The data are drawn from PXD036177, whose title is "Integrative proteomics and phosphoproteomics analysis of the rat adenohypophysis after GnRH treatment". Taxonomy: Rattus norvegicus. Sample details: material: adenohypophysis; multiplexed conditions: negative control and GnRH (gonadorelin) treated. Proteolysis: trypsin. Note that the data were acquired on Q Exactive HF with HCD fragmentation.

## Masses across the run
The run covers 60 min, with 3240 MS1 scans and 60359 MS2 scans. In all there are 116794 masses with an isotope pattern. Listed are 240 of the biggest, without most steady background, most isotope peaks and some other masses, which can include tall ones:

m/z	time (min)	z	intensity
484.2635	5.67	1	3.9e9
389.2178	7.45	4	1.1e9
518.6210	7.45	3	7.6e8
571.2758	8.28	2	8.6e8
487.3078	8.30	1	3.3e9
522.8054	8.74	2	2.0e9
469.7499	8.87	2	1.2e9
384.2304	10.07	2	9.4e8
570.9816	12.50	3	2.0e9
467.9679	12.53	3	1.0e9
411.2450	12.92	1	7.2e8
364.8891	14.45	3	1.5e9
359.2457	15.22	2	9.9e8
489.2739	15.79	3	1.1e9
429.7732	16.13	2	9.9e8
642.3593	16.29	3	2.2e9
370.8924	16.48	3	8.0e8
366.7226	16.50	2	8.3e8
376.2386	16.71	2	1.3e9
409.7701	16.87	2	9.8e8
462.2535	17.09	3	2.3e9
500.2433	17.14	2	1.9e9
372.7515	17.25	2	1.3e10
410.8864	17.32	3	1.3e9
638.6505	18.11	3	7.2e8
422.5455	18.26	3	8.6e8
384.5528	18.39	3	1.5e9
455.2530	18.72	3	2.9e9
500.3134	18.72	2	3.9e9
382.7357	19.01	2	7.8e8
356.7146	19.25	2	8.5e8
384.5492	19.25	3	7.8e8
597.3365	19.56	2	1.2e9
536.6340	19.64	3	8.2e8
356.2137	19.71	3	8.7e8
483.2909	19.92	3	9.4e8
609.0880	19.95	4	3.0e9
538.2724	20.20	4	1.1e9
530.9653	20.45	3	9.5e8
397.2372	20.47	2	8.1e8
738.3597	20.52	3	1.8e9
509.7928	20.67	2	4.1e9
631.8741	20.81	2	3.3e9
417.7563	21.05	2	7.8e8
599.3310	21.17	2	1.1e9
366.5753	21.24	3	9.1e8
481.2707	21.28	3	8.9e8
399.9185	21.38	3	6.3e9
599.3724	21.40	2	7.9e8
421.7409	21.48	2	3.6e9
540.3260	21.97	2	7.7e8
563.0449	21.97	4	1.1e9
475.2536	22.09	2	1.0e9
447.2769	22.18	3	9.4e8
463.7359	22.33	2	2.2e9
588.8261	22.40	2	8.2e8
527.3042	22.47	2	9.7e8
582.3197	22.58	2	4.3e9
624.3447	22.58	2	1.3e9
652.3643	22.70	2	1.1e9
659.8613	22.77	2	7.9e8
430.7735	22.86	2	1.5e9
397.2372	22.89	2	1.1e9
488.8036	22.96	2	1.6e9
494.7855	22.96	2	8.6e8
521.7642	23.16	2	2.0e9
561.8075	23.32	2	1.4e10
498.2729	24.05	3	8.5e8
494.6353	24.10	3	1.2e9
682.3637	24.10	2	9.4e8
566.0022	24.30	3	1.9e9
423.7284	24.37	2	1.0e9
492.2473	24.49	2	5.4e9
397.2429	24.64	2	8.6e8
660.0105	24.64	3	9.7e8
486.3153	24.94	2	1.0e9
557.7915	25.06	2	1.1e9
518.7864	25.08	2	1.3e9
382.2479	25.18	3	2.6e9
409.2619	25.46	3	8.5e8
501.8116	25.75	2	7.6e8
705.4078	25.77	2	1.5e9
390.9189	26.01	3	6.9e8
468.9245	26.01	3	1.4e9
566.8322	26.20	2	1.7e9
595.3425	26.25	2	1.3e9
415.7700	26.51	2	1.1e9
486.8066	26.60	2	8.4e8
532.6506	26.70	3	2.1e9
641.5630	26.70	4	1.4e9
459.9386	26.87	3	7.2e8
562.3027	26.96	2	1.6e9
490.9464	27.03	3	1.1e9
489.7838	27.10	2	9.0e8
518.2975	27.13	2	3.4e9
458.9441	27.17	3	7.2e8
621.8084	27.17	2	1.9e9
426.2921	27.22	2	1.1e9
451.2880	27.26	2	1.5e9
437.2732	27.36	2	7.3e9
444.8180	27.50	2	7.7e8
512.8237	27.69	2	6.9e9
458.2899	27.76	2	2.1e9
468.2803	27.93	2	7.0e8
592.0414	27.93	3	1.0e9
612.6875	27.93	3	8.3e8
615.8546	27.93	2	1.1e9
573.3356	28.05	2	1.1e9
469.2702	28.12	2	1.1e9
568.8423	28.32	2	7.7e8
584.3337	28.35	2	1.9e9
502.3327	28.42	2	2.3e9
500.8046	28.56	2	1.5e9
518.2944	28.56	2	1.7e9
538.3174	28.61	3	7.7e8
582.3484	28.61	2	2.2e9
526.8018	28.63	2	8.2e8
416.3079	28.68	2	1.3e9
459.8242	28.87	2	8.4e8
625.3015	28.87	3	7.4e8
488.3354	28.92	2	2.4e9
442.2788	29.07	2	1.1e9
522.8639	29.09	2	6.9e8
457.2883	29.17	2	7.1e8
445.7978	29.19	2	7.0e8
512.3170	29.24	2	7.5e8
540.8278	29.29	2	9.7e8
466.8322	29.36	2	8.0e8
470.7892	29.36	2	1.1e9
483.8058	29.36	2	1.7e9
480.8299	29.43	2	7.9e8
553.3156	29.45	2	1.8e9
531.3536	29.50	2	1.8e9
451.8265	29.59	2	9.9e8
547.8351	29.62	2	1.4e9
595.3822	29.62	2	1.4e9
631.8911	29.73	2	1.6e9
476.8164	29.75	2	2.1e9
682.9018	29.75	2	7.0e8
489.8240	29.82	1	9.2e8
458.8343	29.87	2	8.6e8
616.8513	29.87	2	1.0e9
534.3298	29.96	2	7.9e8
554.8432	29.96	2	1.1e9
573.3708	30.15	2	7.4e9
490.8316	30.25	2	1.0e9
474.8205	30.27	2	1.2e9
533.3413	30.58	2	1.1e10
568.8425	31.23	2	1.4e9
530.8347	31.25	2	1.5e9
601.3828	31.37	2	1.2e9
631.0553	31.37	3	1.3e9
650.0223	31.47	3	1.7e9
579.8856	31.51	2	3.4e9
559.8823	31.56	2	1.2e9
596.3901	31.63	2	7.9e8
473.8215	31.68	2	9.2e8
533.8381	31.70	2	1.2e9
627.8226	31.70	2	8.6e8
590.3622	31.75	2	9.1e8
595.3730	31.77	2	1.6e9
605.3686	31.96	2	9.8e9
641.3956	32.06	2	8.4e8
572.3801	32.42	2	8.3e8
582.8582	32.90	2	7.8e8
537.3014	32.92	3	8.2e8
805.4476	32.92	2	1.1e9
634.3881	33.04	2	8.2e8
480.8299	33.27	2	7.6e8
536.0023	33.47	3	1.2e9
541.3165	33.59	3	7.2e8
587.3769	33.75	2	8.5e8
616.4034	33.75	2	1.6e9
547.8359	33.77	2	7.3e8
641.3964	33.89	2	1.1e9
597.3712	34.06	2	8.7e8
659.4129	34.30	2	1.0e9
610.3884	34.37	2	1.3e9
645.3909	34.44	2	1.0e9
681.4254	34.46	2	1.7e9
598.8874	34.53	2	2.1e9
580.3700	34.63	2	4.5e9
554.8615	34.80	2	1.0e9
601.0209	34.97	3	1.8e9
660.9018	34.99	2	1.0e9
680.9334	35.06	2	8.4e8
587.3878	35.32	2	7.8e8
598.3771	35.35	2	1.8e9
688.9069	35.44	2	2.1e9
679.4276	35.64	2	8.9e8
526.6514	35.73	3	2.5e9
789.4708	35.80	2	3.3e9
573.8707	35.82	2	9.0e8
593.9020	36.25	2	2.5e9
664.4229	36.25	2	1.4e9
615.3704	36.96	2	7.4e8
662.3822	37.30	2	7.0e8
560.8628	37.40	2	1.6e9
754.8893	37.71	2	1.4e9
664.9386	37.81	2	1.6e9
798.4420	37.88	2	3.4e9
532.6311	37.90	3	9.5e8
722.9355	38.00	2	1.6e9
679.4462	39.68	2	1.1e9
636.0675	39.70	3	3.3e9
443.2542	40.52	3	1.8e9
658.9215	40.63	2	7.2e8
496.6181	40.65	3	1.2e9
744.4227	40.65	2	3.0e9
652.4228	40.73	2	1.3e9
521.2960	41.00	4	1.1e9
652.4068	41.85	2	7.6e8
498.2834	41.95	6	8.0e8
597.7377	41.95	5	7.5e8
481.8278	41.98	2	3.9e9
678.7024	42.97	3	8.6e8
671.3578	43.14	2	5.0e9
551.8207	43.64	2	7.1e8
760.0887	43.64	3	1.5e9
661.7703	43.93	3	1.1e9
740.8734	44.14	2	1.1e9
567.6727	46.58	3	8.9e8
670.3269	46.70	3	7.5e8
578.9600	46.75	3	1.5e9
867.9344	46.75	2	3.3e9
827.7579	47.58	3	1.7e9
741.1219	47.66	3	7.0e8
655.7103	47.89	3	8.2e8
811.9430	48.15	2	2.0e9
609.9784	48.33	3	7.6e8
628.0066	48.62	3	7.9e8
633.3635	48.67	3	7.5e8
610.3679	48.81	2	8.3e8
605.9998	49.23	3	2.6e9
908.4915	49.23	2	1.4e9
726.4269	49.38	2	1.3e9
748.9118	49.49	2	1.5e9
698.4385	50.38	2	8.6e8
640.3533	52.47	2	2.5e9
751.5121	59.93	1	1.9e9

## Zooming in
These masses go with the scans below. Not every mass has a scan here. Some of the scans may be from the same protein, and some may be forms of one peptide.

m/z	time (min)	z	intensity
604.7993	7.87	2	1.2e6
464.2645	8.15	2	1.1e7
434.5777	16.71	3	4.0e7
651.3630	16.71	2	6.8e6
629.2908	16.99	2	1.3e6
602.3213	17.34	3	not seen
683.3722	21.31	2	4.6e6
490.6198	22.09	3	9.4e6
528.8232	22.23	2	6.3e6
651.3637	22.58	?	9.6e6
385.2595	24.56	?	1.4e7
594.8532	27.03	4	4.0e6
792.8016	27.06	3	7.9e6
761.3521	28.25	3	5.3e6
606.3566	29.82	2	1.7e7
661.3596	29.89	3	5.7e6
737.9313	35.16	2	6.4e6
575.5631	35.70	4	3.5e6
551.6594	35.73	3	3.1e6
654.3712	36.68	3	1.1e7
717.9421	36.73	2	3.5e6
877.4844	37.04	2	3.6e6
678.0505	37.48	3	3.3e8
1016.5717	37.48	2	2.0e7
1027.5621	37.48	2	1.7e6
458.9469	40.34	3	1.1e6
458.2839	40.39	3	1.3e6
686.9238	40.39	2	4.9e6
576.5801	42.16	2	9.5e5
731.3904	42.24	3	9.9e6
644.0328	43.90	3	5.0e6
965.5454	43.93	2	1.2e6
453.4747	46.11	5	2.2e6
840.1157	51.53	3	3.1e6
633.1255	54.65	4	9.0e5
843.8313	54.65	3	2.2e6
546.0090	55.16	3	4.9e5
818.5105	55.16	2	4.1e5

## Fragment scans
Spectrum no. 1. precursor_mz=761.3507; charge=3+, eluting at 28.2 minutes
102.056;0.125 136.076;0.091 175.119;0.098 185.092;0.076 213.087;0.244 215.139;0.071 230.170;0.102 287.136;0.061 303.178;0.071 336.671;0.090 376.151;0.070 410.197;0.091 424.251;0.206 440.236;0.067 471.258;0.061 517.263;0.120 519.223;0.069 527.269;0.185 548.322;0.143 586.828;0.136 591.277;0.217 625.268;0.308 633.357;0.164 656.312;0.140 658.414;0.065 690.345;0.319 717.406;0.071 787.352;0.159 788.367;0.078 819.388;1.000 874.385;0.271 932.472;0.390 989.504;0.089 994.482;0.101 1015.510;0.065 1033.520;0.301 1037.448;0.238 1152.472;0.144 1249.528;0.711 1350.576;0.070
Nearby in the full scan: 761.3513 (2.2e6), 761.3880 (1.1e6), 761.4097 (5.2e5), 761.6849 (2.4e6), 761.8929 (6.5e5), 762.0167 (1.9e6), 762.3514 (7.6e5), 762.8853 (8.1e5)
Assignment: [TMT6plex]-NC[Carbamidomethyl]SVELTPDYSMESHQR
Confidence: 0.99
Alternatives: none found
From: Small G protein signaling modulator 3 (Sgsm3, Q6P6R7)
What each peak is: y1 = 175.119; y2 = 303.178; y3 = 440.236; y4 = 527.269; y5 = 656.312; y6 = 787.352; y7 = 874.385; y8 = 1037.448; y8++ = 519.223; y9 = 1152.472; y10 = 1249.528; y10++ = 625.268; y11 = 1350.576; b3 = 591.277; b4 = 690.345; b5 = 819.388; b6 = 932.472; b7 = 1033.520; b7-H2O = 1015.510; PD-CO internal = 185.092; PD internal = 213.087; LT internal = 215.139; PDY internal = 376.151; imm. E = 102.056; imm. Y = 136.076; tag ion = 230.170

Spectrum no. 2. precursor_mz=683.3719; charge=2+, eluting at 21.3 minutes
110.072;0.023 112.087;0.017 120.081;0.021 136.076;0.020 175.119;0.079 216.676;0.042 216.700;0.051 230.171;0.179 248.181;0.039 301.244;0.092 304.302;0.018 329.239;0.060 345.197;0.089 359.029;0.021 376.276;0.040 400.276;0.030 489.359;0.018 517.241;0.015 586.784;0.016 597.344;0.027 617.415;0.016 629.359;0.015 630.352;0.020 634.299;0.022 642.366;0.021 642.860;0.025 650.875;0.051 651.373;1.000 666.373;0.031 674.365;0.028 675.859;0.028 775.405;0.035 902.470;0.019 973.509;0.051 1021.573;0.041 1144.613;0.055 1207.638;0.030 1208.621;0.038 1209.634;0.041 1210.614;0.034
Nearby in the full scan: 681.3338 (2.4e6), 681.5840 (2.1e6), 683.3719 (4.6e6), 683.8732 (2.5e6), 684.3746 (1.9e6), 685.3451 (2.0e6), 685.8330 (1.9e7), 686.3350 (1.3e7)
Assignment: [TMT6plex]-VATM[Oxidation]LATGSNR
Confidence: 0.90
Alternatives: none found
From: Growth hormone-inducible transmembrane protein (Ghitm, Q5XIA8)
What each peak is: y1 = 175.119; b1 = 329.239; b2 = 400.276; y5-NH3 = 517.241; y9-CH4SO = 902.470; y10-CH4SO = 973.509; b4-H2O = 630.352; a1 = 301.244; p-CH4SO++ = 651.373; p-H2O++ = 674.365; imm. R-NH3 = 112.087; tag ion = 230.171

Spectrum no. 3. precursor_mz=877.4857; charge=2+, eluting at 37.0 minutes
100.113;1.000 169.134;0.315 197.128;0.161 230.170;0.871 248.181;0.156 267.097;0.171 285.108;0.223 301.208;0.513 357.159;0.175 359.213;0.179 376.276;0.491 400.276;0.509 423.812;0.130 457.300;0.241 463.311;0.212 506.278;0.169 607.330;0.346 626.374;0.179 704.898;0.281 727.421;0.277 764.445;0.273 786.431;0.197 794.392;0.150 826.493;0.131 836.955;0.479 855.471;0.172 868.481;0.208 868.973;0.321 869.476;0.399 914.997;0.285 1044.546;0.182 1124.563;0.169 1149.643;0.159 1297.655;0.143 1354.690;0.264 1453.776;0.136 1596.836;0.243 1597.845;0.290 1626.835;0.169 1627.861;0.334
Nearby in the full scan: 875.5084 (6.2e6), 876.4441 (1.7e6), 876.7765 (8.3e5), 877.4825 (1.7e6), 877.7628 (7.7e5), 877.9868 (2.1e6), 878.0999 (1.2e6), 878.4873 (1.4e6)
Assignment: [TMT6plex]-AVGPENMVTYSK[TMT6plex]
Confidence: 0.99
Alternatives: none found
From: Cd200 molecule (Cd200, A0A1W2Q5Z8)
What each peak is: y1 = 376.276; y2 = 463.311; y3 = 626.374; y4 = 727.421; y5 = 826.493; y9 = 1297.655; y10 = 1354.690; y11 = 1453.776; b1 = 301.208; b2 = 400.276; b3 = 457.300; p-H2O++ = 868.481; p-NH3++ = 868.973; tag ion = 230.170; p-NH3++ M+1 = 869.476

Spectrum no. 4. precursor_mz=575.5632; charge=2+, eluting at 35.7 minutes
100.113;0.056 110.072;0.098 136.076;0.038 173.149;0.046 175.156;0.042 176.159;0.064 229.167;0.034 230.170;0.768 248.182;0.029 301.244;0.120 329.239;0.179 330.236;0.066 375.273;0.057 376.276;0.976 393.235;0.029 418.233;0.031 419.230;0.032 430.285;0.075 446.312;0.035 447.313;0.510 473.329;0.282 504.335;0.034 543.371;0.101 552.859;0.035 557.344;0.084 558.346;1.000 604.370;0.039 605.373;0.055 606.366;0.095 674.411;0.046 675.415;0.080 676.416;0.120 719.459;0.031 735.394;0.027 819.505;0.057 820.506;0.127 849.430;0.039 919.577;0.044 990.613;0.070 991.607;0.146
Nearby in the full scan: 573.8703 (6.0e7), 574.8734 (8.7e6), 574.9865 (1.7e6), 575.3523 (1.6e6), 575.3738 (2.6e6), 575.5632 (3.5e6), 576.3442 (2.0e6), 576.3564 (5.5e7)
Assignment: none found

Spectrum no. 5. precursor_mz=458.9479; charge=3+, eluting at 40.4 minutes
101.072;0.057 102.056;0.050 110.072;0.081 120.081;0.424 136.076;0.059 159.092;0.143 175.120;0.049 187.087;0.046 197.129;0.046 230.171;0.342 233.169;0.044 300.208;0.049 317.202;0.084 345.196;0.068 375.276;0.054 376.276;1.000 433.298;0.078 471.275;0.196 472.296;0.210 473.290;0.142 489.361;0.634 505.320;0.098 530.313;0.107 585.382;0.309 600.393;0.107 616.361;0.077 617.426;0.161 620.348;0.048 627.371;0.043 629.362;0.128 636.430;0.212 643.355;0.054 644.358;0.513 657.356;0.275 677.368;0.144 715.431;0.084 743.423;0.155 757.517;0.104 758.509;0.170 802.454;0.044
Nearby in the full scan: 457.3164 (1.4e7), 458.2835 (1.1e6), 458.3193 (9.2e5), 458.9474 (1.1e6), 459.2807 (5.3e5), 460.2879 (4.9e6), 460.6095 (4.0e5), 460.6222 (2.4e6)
Assignment: [TMT6plex]-SPGWVQIK[TMT6plex] selected as M+2
Confidence: 0.50
Alternatives: [TMT6plex]-SPGWVQ[Deamidated]IK[TMT6plex] selected as M+1 0.40
The 1 Da shift has two readings: isotope or deamidation.
From: Small G protein signaling modulator 3 (Sgsm3, Q6P6R7)
What each peak is (first sequence): y1 = 376.276; y2 = 489.361; b1 = 317.202; b3 = 471.275; b4 = 657.356; y3-NH3 = 600.393; a4 = 629.362; imm. Q = 101.072; imm. W = 159.092; tag ion = 230.171

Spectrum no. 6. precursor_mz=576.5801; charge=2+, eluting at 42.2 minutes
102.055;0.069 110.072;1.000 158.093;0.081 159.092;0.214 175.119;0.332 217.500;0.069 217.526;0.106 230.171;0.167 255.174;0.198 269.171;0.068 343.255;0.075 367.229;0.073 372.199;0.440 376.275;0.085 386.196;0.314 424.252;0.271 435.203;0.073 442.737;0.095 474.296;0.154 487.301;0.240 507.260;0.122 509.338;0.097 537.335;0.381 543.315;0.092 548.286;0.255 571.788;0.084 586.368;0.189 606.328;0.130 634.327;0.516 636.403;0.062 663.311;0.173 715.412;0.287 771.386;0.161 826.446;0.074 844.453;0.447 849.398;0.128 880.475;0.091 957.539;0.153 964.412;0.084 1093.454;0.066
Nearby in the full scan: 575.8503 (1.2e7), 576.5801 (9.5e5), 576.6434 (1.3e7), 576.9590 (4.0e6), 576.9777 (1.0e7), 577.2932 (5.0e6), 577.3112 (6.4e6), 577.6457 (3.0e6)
Assignment: not identified
Several fragments fit a peptide of similar m/z: [TMT6plex]-IMC[Carbamidomethyl]HLEEVGLAAR (3+), giving y1 = 175.119; b2 = 474.296; y5 = 487.301; y6 = 586.368; b3 = 634.327; y7 = 715.412; b4 = 771.386; y8 = 844.453; y9 = 957.539

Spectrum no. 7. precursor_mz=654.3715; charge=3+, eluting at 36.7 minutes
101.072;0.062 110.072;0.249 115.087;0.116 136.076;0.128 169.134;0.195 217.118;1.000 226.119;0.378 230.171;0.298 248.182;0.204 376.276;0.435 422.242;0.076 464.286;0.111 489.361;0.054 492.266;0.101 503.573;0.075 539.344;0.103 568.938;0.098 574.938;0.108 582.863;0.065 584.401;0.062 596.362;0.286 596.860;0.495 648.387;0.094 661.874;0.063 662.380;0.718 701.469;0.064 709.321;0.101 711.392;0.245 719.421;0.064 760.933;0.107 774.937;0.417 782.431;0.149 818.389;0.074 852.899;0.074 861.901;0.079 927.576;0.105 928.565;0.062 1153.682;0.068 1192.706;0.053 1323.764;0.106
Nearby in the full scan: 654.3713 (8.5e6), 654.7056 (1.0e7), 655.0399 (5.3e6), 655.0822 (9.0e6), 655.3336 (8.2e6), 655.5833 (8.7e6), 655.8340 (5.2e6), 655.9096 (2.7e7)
Assignment: [TMT6plex]-GGK[TMT6plex]PEPPAMPQPVPT
Confidence: 0.70
Alternatives: none found
From: Small ribosomal subunit protein uS3 (Rps3, P62909), if the peptide is right
What each peak is: y2 = 217.118; b3 = 701.469; b5 = 927.576; b5++ = 464.286; b8 = 1192.706; b8++ = 596.860; b9 = 1323.764; b9++ = 662.380; b11++ = 774.937; PQ internal = 226.119; PQPV internal = 422.242; imm. Q = 101.072; tag ion = 230.171

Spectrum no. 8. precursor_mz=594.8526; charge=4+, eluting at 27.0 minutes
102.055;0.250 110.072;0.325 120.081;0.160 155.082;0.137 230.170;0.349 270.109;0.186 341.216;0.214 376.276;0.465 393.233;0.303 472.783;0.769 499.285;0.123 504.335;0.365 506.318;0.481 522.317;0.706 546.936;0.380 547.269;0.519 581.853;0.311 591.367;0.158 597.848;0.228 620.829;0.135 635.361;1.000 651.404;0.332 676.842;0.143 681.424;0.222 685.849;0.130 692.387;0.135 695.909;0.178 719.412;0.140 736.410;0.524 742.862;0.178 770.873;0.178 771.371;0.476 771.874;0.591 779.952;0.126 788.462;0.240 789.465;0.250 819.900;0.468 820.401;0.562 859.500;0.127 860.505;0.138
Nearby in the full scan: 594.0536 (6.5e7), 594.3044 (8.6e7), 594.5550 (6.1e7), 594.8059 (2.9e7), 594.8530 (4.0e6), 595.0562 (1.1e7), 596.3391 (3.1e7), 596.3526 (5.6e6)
Assignment: [TMT6plex]-ATGQSYK[TMT6plex]PVPAVQSQK[TMT6plex]
Confidence: 0.90
Alternatives: none found
From: Calcium dependent secretion activator 2 (Cadps2, A0A8I6GDI0)
What each peak is: y1 = 376.276; y2 = 504.335; y3 = 591.367; b7++ = 597.848; b9++ = 695.909; b11++ = 779.952; b6-NH3 = 820.401; tag ion = 230.170
Looks chimeric with: [TMT6plex]-YLETPGDENEHAHFQK[TMT6plex] (4+), giving b2 = 506.318; b3 = 635.361; y3 = 651.404; b4 = 736.410; y4 = 788.462; y5 = 859.500

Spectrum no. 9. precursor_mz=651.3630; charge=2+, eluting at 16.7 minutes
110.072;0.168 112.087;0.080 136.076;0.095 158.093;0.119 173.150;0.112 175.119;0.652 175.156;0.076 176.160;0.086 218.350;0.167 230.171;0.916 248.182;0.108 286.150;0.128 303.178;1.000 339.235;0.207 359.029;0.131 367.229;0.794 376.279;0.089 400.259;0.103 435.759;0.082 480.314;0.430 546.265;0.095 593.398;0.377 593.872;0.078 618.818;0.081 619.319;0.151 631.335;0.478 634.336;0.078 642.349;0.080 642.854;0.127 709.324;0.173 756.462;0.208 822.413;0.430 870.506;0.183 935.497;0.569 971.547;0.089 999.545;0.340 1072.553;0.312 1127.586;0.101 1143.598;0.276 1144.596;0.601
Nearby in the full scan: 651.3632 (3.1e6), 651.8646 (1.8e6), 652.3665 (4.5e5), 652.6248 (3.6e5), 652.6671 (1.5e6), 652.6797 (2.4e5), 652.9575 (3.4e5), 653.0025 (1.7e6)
Assignment: [TMT6plex]-HILYNEQR
Confidence: 0.99
Alternatives: none found
From: Signal transducer and activator of transcription 5A (Stat5a, Q62771) (or a close relative)
What each peak is: y1 = 175.119; y2 = 303.178; y4 = 546.265; y5 = 709.324; y6 = 822.413; y7 = 935.497; b1 = 367.229; b2 = 480.314; b3 = 593.398; b4 = 756.462; b5 = 870.506; b5++ = 435.759; b6 = 999.545; y1-NH3 = 158.093; y2-NH3 = 286.150; a1 = 339.235; a6 = 971.547; p-NH3++ = 642.854; imm. H = 110.072; imm. R-NH3 = 112.087; imm. Y = 136.076; tag ion = 230.171

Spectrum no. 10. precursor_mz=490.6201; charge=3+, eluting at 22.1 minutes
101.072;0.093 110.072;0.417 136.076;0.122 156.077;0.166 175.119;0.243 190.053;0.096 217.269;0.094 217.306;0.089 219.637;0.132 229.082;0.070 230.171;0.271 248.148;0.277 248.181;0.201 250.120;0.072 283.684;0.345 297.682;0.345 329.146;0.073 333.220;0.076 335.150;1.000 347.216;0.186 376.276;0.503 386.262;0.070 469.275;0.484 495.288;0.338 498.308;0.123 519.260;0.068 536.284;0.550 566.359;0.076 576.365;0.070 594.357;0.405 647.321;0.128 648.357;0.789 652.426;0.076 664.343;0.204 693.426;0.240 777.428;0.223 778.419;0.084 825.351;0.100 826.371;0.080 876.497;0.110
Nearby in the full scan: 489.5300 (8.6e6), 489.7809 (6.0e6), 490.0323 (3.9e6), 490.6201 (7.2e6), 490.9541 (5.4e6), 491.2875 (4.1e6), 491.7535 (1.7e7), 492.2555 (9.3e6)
Assignment: [TMT6plex]-AHGVVIQPTYR
Confidence: 0.99
Alternatives: none found
From: Cd200 molecule (Cd200, A0A1W2Q5Z8)
What each peak is: y1 = 175.119; y4 = 536.284; y5 = 664.343; y6 = 777.428; y7 = 876.497; b2++ = 219.637; b3 = 495.288; b3++ = 248.148; b4 = 594.357; b4++ = 297.682; b5 = 693.426; b5++ = 347.216; y4-NH3 = 519.260; y5-NH3 = 647.321; a4 = 566.359; imm. Q = 101.072; imm. H = 110.072; imm. Y = 136.076; tag ion = 230.171

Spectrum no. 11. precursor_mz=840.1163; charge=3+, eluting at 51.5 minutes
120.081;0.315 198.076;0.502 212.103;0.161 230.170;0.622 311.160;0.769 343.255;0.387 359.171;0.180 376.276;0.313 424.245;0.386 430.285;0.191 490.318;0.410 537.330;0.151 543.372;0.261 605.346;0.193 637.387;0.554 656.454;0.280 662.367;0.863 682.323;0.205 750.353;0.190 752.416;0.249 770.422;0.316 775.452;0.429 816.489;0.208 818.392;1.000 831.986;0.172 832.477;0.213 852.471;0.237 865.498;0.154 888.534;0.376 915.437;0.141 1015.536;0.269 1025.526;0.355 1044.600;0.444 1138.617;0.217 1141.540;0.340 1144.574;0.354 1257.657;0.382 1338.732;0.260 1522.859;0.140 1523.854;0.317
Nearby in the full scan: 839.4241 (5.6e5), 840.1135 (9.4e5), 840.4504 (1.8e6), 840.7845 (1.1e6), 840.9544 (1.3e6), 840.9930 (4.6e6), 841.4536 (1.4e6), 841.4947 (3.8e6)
Assignment: [TMT6plex]-FYYDPPEFQTIIIGDNK[TMT6plex]
Confidence: 0.99
Alternatives: none found
From: Histone PARylation factor 1 (Hpf1, A0A8I6AFC5)
What each peak is: y1 = 376.276; y2 = 490.318; y3 = 605.346; y4 = 662.367; y5 = 775.452; y6 = 888.534; b4 = 818.392; b5 = 915.437; b7 = 1141.540; imm. F = 120.081; tag ion = 230.170

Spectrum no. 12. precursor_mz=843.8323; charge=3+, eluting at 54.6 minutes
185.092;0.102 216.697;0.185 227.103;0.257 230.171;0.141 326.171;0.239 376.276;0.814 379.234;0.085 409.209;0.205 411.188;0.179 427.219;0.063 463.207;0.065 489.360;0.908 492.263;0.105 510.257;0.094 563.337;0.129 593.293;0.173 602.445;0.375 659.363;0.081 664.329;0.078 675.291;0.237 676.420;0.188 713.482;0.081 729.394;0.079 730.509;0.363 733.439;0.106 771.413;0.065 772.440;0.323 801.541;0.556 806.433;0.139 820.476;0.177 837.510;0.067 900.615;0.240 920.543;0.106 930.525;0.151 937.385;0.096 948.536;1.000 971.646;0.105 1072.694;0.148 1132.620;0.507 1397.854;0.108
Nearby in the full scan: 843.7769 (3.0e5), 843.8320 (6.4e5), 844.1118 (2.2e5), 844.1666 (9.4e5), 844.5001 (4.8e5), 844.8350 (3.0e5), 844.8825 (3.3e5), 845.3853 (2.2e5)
Assignment: [TMT6plex]-VSFLGSQPSPEVTAVAQLLK[TMT6plex]
Confidence: 0.99
Alternatives: none found
From: COMM domain-containing protein 5 (Commd5, Q9ERR2)
What each peak is: y1 = 376.276; y2 = 489.360; y3 = 602.445; y4 = 730.509; y5 = 801.541; y6 = 900.615; y7 = 971.646; y8 = 1072.694; y11 = 1397.854; b3 = 563.337; b4 = 676.420; b5 = 733.439; b6 = 820.476; b7 = 948.536; b9 = 1132.620; y4-NH3 = 713.482; b7-H2O = 930.525; a7 = 920.543; PS internal = 185.092; PE internal = 227.103; PEV internal = 326.171; PSPE internal = 411.188; PEVT internal = 427.219; PSPEV internal = 510.257; tag ion = 230.171

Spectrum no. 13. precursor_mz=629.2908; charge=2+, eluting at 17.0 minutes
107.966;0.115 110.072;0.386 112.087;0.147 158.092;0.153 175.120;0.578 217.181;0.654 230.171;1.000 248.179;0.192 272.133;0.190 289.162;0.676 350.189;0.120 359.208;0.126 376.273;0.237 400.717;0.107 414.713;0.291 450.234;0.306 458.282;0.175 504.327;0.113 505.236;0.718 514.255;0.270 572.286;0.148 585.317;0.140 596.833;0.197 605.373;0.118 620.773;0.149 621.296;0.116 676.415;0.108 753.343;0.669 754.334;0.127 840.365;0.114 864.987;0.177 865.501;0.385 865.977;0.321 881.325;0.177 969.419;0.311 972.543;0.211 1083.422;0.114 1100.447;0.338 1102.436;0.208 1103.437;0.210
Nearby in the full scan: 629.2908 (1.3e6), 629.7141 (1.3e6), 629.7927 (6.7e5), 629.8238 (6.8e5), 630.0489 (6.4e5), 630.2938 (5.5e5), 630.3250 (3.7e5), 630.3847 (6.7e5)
Assignment: [TMT6plex]-FC[Carbamidomethyl]TDSENR
Confidence: 0.99
Alternatives: none found
From: non-specific serine/threonine protein kinase (Stk38l, A0ABK0LVI7)
What each peak is: y1 = 175.120; y2 = 289.162; y4 = 505.236; b4 = 753.343; b6 = 969.419; y1-NH3 = 158.092; y2-NH3 = 272.133; p-NH3++ = 620.773; imm. R-NH3 = 112.087; tag ion = 230.171

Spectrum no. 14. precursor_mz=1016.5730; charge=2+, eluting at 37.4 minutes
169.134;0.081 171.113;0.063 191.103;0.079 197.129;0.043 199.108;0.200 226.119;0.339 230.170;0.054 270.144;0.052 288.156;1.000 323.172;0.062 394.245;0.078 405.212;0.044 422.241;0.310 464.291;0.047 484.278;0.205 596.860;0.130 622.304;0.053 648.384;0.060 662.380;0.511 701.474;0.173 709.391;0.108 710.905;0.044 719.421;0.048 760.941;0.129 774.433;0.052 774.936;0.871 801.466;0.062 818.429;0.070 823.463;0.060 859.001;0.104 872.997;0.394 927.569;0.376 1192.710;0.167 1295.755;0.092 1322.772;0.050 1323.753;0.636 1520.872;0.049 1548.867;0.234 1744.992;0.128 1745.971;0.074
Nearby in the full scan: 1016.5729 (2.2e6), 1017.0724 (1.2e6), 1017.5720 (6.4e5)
Assignment: [TMT6plex]-GGK[TMT6plex]PEPPAMPQPVPTA
Confidence: 0.99
Alternatives: none found
From: Small ribosomal subunit protein uS3 (Rps3, P62909)
What each peak is: y2 = 191.103; y3 = 288.156; y5 = 484.278; y7 = 709.391; b3 = 701.474; b5 = 927.569; b8 = 1192.710; b8++ = 596.860; b9 = 1323.753; b9++ = 662.380; b10++ = 710.905; b11 = 1548.867; b11++ = 774.936; b12++ = 823.463; b13 = 1744.992; b13++ = 872.997; y3-H2O = 270.144; a9 = 1295.755; a11 = 1520.872; PV-CO internal = 169.134; PT-CO internal = 171.113; PV internal = 197.129; PT internal = 199.108; PQ internal = 226.119; PQP internal = 323.172; PQPV internal = 422.241; PPAMPQ internal = 622.304; tag ion = 230.170

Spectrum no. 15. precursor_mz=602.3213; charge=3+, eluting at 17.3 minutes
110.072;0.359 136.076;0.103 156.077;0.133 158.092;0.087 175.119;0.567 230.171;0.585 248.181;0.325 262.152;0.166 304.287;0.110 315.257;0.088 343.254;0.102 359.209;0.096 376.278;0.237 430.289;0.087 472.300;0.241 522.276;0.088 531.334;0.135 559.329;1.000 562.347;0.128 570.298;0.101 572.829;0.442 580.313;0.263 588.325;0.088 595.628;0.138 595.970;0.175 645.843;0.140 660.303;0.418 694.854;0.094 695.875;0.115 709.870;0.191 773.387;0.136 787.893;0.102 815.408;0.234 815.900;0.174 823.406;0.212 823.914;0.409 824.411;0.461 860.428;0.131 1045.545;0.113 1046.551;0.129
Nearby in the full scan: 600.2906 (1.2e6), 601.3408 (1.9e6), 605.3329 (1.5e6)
Assignment: [TMT6plex]-GEEDLC[Carbamidomethyl]K[TMT6plex]QPNR selected as M+1
Confidence: 0.99
Alternatives: none found
From: Calcium dependent secretion activator 2 (Cadps2, A0A8I6GDI0)
What each peak is: y1 = 175.119; y7++ = 572.829; y9++ = 694.854; b4 = 660.303; b5 = 773.387; b7++ = 645.843; b8++ = 709.870; b10++ = 815.408; y1-NH3 = 158.092; p-H2O+++ = 595.970; tag ion = 230.171

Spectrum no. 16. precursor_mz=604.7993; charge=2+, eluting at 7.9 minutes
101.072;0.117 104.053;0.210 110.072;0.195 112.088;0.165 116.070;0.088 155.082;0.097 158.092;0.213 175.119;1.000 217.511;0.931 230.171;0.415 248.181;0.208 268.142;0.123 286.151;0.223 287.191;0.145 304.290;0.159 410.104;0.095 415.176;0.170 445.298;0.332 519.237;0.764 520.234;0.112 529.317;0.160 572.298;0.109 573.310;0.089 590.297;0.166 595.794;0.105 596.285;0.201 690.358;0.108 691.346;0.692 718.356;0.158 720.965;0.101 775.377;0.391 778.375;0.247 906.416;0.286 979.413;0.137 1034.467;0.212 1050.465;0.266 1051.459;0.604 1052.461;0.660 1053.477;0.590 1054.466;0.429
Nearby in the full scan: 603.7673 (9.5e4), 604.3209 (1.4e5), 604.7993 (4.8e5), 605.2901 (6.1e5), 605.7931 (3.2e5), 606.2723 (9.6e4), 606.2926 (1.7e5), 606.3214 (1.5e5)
Assignment: [TMT6plex]-GESSQGMQR
Confidence: 0.85
Alternatives: none found
From: Cd200 molecule (Cd200, A0A1W2Q5Z8)
What each peak is: y1 = 175.119; b1 = 287.191; b4 = 590.297; b5 = 718.356; b6 = 775.377; b7 = 906.416; b8 = 1034.467; y1-NH3 = 158.092; y2-NH3 = 286.151; a5 = 690.358; p-H2O++ = 595.794; p-NH3++ = 596.285; imm. Q = 101.072; imm. M = 104.053; imm. R-NH3 = 112.088; tag ion = 230.171

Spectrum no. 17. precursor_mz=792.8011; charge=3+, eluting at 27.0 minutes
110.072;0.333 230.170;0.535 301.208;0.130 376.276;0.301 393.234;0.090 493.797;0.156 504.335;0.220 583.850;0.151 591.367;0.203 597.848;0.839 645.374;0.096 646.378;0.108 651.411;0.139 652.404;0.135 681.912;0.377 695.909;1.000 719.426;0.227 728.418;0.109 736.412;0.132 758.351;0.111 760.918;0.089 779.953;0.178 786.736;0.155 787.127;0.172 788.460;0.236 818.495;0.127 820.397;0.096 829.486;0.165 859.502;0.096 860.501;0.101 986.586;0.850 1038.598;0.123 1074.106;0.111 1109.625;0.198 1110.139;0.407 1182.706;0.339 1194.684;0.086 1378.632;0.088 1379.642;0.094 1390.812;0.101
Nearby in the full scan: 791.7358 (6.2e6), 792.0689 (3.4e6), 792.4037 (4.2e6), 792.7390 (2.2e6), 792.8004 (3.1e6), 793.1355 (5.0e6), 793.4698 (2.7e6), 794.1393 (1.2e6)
Same neutral mass as scan 8, in a different charge state and at about the same time. Shared peaks include that scan's b7++, b9++, b11++, y1, y2 and y3.
Assignment: [TMT6plex]-ATGQSYK[TMT6plex]PVPAVQSQK[TMT6plex]
Confidence: 0.99
Alternatives: none found
From: Calcium dependent secretion activator 2 (Cadps2, A0A8I6GDI0)
What each peak is: y1 = 376.276; y2 = 504.335; y3 = 591.367; y4 = 719.426; y5 = 818.495; y7 = 986.586; y7++ = 493.797; y9 = 1182.706; y15++ = 1038.598; b1 = 301.208; b7 = 1194.684; b7++ = 597.848; b8++ = 646.378; b9 = 1390.812; b9++ = 695.909; b11++ = 779.953; b12++ = 829.486; p-NH3+++ = 787.127; tag ion = 230.170

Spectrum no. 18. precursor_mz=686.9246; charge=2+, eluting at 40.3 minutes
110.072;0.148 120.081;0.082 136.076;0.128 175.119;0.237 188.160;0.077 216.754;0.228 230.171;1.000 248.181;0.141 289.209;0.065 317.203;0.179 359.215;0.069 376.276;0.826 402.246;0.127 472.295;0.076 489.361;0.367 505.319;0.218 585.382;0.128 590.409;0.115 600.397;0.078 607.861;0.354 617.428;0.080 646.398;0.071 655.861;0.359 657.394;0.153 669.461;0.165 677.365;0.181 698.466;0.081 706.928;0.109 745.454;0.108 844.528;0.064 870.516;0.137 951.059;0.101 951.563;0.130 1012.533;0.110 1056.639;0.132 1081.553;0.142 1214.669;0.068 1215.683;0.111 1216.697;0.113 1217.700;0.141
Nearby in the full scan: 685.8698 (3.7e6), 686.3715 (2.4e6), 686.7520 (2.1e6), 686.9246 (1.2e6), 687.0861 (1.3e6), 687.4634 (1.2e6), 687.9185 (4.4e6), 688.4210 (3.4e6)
Assignment: [TMT6plex]-SPGWVQIK[TMT6plex]
Confidence: 0.98
Alternatives: none found
From: Small G protein signaling modulator 3 (Sgsm3, Q6P6R7)
What each peak is: y1 = 376.276; y2 = 489.361; y7 = 1056.639; b1 = 317.203; y3-NH3 = 600.397; a1 = 289.209; tag ion = 230.171

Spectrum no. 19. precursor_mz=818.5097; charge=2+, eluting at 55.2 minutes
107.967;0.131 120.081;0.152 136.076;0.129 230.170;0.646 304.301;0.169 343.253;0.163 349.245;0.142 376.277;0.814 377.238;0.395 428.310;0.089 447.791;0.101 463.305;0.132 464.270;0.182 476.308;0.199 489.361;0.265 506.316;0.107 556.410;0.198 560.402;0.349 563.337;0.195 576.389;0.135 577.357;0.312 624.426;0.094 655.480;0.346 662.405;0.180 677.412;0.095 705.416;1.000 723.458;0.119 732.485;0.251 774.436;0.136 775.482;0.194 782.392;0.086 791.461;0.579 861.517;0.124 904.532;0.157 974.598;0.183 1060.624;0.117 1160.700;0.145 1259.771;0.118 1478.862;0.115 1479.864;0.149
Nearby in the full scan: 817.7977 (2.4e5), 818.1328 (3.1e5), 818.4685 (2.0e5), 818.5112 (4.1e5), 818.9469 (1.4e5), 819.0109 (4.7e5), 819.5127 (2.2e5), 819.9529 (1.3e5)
Assignment: [TMT6plex]-FVSVLEGVLSK[TMT6plex]
Confidence: 0.99
Alternatives: none found
From: Calcium dependent secretion activator 2 (Cadps2, A0A8I6GDI0)
What each peak is: y1 = 376.277; y2 = 463.305; y3 = 576.389; y5 = 732.485; y6 = 861.517; y7 = 974.598; y9 = 1160.700; y10 = 1259.771; b1 = 377.238; b2 = 476.308; b3 = 563.337; b4 = 662.405; b5 = 775.482; b6 = 904.532; b8 = 1060.624; a1 = 349.245; imm. F = 120.081; tag ion = 230.170

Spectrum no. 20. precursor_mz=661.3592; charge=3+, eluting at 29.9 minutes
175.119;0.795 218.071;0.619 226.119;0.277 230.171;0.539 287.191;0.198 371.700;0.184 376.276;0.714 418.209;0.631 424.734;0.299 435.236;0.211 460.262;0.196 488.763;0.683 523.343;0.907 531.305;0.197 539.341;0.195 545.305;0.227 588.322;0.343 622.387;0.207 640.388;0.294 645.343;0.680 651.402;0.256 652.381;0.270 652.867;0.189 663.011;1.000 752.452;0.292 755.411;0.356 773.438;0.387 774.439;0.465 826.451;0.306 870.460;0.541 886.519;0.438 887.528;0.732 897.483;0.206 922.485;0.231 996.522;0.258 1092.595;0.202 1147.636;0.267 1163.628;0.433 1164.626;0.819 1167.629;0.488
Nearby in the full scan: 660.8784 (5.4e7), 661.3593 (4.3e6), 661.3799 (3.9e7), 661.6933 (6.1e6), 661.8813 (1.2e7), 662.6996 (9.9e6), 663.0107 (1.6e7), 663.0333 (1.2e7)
Assignment: not identified

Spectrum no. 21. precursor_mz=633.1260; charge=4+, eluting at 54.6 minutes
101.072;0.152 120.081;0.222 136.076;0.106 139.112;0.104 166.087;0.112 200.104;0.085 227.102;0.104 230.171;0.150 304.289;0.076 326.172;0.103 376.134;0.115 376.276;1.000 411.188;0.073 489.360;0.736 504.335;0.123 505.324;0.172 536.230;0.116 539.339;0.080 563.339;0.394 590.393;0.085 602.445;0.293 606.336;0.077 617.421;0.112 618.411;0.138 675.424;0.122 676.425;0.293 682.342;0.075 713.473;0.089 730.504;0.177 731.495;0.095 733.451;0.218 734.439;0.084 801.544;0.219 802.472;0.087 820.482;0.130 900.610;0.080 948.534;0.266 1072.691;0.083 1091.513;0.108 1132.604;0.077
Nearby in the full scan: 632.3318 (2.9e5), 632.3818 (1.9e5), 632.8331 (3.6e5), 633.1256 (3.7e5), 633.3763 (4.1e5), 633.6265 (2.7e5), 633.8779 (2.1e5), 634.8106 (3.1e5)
Same neutral mass as scan 12, in a different charge state and at about the same time. Shared peaks include that scan's b7, y1, y2, y3, y4, y5, y6 and y8.
Assignment: [TMT6plex]-VSFLGSQPSPEVTAVAQLLK[TMT6plex]
Confidence: 0.99
Alternatives: none found
From: COMM domain-containing protein 5 (Commd5, Q9ERR2)
What each peak is: y1 = 376.276; y2 = 489.360; y3 = 602.445; y4 = 730.504; y5 = 801.544; y6 = 900.610; y8 = 1072.691; b3 = 563.339; b4 = 676.425; b5 = 733.451; b6 = 820.482; b7 = 948.534; y4-NH3 = 713.473; y12-NH3++ = 734.439; b6-H2O = 802.472; AQ internal = 200.104; PE internal = 227.102; PEV internal = 326.172; PSPE internal = 411.188; imm. Q = 101.072; imm. F = 120.081; tag ion = 230.171

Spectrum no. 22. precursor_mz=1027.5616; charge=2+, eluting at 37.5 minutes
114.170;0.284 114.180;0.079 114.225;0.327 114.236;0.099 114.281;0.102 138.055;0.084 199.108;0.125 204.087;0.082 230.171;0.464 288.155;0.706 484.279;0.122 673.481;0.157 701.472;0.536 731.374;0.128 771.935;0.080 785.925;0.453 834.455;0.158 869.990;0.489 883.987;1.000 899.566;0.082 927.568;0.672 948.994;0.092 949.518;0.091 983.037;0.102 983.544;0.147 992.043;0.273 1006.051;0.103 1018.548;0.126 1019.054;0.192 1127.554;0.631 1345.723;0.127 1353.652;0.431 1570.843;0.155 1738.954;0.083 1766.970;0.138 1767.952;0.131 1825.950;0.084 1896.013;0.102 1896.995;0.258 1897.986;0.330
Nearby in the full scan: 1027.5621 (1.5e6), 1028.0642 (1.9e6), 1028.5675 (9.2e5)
Assignment: unknown

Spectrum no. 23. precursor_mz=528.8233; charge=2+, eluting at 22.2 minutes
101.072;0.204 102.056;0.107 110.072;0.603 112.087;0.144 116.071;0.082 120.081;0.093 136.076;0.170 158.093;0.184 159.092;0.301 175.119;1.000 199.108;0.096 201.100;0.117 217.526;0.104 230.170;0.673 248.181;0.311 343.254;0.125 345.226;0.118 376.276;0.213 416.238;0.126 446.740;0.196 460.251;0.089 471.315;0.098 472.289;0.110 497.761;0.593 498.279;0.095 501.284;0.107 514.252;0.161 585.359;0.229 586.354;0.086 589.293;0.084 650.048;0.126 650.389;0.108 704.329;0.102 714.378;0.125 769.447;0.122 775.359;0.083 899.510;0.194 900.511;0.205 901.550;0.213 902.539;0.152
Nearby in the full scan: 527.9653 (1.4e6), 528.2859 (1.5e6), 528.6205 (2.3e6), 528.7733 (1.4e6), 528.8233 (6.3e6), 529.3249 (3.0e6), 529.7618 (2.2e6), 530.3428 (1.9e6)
Assignment: [TMT6plex]-IQNPSLR
Confidence: 0.95
Alternatives: none found
From: Ankrd40 protein (Ankrd40, A0A9K3Y7U6)
What each peak is: y1 = 175.119; y4 = 472.289; b1 = 343.254; b2 = 471.315; b3 = 585.359; b5 = 769.447; y1-NH3 = 158.093; imm. Q = 101.072; imm. R-NH3 = 112.087; tag ion = 230.170

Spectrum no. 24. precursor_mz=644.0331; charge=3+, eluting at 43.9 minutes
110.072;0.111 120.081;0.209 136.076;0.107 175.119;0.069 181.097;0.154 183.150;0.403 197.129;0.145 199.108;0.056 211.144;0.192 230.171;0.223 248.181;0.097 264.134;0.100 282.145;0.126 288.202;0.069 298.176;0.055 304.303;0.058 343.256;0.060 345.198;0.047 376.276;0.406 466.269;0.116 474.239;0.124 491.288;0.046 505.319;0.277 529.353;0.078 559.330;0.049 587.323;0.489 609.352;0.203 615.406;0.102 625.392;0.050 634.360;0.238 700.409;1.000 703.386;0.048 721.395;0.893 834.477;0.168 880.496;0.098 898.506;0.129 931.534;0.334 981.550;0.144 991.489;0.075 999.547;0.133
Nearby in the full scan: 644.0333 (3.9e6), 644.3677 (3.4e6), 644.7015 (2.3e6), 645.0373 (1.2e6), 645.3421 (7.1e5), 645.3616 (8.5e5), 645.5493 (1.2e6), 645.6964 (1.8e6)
Assignment: [TMT6plex]-DEILPTTPISEQ[Deamidated]K[TMT6plex]
Confidence: 0.99
Alternatives: none found
From: Small ribosomal subunit protein uS3 (Rps3, P62909)
What each peak is: y1 = 376.276; y2 = 505.319; y3 = 634.360; y4 = 721.395; y5 = 834.477; y6 = 931.534; y6++ = 466.269; b1 = 345.198; b2 = 474.239; b3 = 587.323; b4 = 700.409; b6 = 898.506; b7 = 999.547; y4-H2O = 703.386; b6-H2O = 880.496; b7-H2O = 981.550; a3 = 559.330; PT-H2O internal = 181.097; LP-CO internal = 183.150; PT internal = 199.108; LP internal = 211.144; PIS internal = 298.176; tag ion = 230.171

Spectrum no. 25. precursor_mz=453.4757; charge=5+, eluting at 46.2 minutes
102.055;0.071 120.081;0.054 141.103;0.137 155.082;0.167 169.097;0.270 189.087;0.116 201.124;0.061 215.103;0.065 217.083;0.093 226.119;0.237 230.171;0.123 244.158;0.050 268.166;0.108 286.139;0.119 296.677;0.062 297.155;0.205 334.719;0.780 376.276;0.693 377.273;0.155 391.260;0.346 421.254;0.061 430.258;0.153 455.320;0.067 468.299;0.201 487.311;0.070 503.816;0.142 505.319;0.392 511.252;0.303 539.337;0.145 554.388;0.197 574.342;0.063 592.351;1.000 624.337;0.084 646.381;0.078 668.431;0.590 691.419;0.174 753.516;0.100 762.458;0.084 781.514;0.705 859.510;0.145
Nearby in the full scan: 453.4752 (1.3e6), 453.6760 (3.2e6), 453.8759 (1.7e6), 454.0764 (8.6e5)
Assignment: no reliable match

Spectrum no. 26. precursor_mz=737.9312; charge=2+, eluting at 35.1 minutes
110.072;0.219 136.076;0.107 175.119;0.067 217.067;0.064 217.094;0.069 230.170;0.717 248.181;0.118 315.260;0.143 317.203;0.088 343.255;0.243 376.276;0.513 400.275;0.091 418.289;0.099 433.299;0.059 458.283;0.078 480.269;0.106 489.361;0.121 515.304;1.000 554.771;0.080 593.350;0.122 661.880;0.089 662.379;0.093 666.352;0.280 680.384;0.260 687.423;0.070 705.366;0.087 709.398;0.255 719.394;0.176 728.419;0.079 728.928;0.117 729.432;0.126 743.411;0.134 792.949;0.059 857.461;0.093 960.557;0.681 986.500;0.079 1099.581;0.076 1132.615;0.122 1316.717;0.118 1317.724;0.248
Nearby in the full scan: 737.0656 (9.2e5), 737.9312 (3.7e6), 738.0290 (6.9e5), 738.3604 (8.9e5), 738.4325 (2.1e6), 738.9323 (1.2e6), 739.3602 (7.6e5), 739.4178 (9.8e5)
Assignment: [TMT6plex]-IGN[Deamidated]GGVEEIK[TMT6plex]
Confidence: 0.99
Alternatives: none found
From: non-specific serine/threonine protein kinase (Stk38l, A0ABK0LVI7)
What each peak is: y1 = 376.276; y2 = 489.361; y7 = 960.557; y9 = 1132.615; b1 = 343.255; b2 = 400.275; b3 = 515.304; b6 = 728.419; b7 = 857.461; b8 = 986.500; b9 = 1099.581; y4-H2O = 729.432; a1 = 315.260; p-H2O++ = 728.928; tag ion = 230.170

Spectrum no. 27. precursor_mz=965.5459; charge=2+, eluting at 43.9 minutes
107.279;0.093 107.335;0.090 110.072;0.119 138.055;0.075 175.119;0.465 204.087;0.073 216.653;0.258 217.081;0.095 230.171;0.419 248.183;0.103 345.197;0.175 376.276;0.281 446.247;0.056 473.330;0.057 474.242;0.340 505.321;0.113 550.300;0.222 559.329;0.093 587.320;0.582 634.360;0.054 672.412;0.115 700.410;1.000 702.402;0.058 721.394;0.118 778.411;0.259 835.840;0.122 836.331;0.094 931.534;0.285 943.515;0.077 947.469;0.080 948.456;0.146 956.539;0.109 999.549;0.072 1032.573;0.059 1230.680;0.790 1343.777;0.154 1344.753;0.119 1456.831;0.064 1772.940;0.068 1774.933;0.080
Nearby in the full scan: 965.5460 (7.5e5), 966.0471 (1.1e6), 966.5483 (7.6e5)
The same neutral mass as scan 24, in a different charge state and at about the same time. Recurring here: scan 24's b3, b4, b7, y1, y2, y3, y4 and y6.
Assignment: [TMT6plex]-DEILPTTPISEQ[Deamidated]K[TMT6plex]
Confidence: 0.99
Alternatives: none found
From: Small ribosomal subunit protein uS3 (Rps3, P62909)
What each peak is: y1 = 376.276; y2 = 505.321; y3 = 634.360; y4 = 721.394; y6 = 931.534; y7 = 1032.573; y9 = 1230.680; y10 = 1343.777; y11 = 1456.831; b1 = 345.197; b2 = 474.242; b3 = 587.320; b4 = 700.410; b7 = 999.549; a2 = 446.247; a3 = 559.329; a4 = 672.412; p-H2O++ = 956.539; SE internal = 217.081; tag ion = 230.171

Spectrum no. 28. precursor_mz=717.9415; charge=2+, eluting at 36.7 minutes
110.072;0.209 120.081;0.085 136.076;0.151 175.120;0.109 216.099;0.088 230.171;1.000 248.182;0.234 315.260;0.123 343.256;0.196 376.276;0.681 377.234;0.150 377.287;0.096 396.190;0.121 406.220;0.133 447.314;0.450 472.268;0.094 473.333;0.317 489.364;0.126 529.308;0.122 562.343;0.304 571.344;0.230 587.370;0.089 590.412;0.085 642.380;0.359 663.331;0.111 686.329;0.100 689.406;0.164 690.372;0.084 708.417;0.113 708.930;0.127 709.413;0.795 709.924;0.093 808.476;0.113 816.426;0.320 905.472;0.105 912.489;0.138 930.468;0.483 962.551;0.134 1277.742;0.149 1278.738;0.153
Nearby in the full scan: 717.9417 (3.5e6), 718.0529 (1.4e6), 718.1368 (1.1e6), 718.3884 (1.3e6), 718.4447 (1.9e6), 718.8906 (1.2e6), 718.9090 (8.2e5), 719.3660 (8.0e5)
Assignment: [TMT6plex]-ITYLQNPK[TMT6plex]
Confidence: 0.98
Alternatives: none found
From: Alpha-(1,6)-fucosyltransferase (Fut8, Q6EV76)
What each peak is: y1 = 376.276; y2 = 473.333; y3 = 587.370; b1 = 343.256; b6 = 962.551; a1 = 315.260; p-H2O++ = 708.930; imm. Y = 136.076; tag ion = 230.171

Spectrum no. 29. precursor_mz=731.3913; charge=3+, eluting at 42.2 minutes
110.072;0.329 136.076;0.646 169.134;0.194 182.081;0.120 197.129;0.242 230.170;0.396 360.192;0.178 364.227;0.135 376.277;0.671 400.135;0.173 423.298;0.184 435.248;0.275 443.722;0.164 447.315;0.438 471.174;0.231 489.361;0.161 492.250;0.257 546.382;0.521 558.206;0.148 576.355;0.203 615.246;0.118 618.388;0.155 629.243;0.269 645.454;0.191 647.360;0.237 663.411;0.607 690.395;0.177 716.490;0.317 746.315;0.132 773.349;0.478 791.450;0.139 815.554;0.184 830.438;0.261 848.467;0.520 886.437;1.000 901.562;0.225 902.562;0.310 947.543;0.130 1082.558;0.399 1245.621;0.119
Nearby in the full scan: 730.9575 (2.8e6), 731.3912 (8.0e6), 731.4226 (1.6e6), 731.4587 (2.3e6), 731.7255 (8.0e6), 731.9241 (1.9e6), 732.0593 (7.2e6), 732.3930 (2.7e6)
Assignment: [TMT6plex]-DSPDELPVYVGTNEAK[TMT6plex]
Confidence: 0.99
Alternatives: none found
From: Histone PARylation factor 1 (Hpf1, A0A8I6AFC5)
What each peak is: y1 = 376.277; y2 = 447.315; y3 = 576.355; y4 = 690.395; y5 = 791.450; y6 = 848.467; y7 = 947.543; b5 = 773.349; b6 = 886.437; b8 = 1082.558; b9 = 1245.621; PV-CO internal = 169.134; PV internal = 197.129; PVY internal = 360.192; imm. Y = 136.076; tag ion = 230.170

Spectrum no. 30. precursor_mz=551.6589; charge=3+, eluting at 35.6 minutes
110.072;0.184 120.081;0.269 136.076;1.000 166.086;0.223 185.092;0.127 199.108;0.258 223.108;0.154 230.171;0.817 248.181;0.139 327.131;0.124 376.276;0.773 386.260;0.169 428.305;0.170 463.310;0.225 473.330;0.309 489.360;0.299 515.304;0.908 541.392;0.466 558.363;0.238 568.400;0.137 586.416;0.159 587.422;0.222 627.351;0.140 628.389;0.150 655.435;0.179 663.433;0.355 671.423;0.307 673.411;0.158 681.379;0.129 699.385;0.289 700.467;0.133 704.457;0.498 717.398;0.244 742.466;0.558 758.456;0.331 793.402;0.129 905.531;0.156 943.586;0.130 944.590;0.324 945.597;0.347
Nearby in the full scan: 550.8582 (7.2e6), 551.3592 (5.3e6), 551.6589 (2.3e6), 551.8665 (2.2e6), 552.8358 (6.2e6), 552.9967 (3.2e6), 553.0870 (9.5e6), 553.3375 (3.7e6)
Assignment: [TMT6plex]-VVLYPTSNSSK[TMT6plex]
Confidence: 0.98
Alternatives: none found
From: Calcium dependent secretion activator 2 (Cadps2, A0A8I6GDI0)
What each peak is: y1 = 376.276; y2 = 463.310; b2 = 428.305; b3 = 541.392; b4 = 704.457; imm. Y = 136.076; tag ion = 230.171

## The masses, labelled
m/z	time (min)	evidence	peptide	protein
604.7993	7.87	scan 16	[TMT6plex]-GESSQGMQR	Cd200
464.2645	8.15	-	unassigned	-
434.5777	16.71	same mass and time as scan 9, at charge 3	[TMT6plex]-HILYNEQR	Stat5a (or a close relative)
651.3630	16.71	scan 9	[TMT6plex]-HILYNEQR	Stat5a (or a close relative)
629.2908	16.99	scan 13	[TMT6plex]-FC[Carbamidomethyl]TDSENR	Stk38l
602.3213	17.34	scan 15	[TMT6plex]-GEEDLC[Carbamidomethyl]K[TMT6plex]QPNR selected as M+1	Cadps2
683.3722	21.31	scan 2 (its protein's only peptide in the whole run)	[TMT6plex]-VATM[Oxidation]LATGSNR	Ghitm (rests on one peptide)
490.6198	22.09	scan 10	[TMT6plex]-AHGVVIQPTYR	Cd200
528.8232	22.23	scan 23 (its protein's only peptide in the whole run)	[TMT6plex]-IQNPSLR	Ankrd40 (rests on one peptide)
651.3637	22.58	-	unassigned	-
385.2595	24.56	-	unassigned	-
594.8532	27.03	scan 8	[TMT6plex]-ATGQSYK[TMT6plex]PVPAVQSQK[TMT6plex]	Cadps2
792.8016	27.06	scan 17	[TMT6plex]-ATGQSYK[TMT6plex]PVPAVQSQK[TMT6plex]	Cadps2
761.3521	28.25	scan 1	[TMT6plex]-NC[Carbamidomethyl]SVELTPDYSMESHQR	Sgsm3
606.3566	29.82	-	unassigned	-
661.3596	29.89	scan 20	unassigned	-
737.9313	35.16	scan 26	[TMT6plex]-IGN[Deamidated]GGVEEIK[TMT6plex]	Stk38l
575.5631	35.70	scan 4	unassigned	-
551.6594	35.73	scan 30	[TMT6plex]-VVLYPTSNSSK[TMT6plex]	Cadps2
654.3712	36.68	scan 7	[TMT6plex]-GGK[TMT6plex]PEPPAMPQPVPT (uncertain)	Rps3, if the peptide is right
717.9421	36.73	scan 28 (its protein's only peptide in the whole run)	[TMT6plex]-ITYLQNPK[TMT6plex]	Fut8 (rests on one peptide)
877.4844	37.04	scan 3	[TMT6plex]-AVGPENMVTYSK[TMT6plex]	Cd200
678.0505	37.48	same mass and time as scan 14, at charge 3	[TMT6plex]-GGK[TMT6plex]PEPPAMPQPVPTA	Rps3
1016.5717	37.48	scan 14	[TMT6plex]-GGK[TMT6plex]PEPPAMPQPVPTA	Rps3
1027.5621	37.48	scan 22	unassigned	-
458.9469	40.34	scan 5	[TMT6plex]-SPGWVQIK[TMT6plex] selected as M+2 (uncertain)	Sgsm3
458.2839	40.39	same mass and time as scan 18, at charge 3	[TMT6plex]-SPGWVQIK[TMT6plex]	Sgsm3
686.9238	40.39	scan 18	[TMT6plex]-SPGWVQIK[TMT6plex]	Sgsm3
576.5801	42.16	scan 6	unassigned	-
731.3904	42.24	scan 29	[TMT6plex]-DSPDELPVYVGTNEAK[TMT6plex]	Hpf1
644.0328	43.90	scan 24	[TMT6plex]-DEILPTTPISEQ[Deamidated]K[TMT6plex]	Rps3
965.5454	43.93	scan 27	[TMT6plex]-DEILPTTPISEQ[Deamidated]K[TMT6plex]	Rps3
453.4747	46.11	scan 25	unassigned	-
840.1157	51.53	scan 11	[TMT6plex]-FYYDPPEFQTIIIGDNK[TMT6plex]	Hpf1
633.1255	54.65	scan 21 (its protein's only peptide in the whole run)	[TMT6plex]-VSFLGSQPSPEVTAVAQLLK[TMT6plex]	Commd5 (rests on one peptide)
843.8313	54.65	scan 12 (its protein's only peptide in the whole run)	[TMT6plex]-VSFLGSQPSPEVTAVAQLLK[TMT6plex]	Commd5 (rests on one peptide)
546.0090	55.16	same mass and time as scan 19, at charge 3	[TMT6plex]-FVSVLEGVLSK[TMT6plex]	Cadps2
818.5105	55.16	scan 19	[TMT6plex]-FVSVLEGVLSK[TMT6plex]	Cadps2

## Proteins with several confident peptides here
- Scans 1, 5 and 18: 2 peptides of Small G protein signaling modulator 3 (Sgsm3, Q6P6R7). These scans cover residues 452-468 and 692-699 of its 749 residues.
- Scans 3, 10 and 16: 3 peptides of Cd200 molecule (Cd200, A0A1W2Q5Z8). These scans cover residues 101-123 and 300-308 of its 310 residues.
- Scans 8, 15, 17, 19 and 30: 4 peptides of Calcium dependent secretion activator 2 (Cadps2, A0A8I6GDI0). These scans cover residues 216-226, 450-460, 592-607 and 1141-1151 of its 1307 residues.
- Scans 11 and 29: 2 peptides of Histone PARylation factor 1 (Hpf1, A0A8I6AFC5). These scans cover residues 108-124 and 134-149 of its 389 residues.
- Scans 13 and 26: 2 peptides of non-specific serine/threonine protein kinase (Stk38l, A0ABK0LVI7). These scans cover residues 370-387 of its 473 residues.
- Scans 14, 24 and 27: 2 peptides of Small ribosomal subunit protein uS3 (Rps3, P62909). These scans cover residues 215-243 of its 243 residues. Scan 7 may belong here too.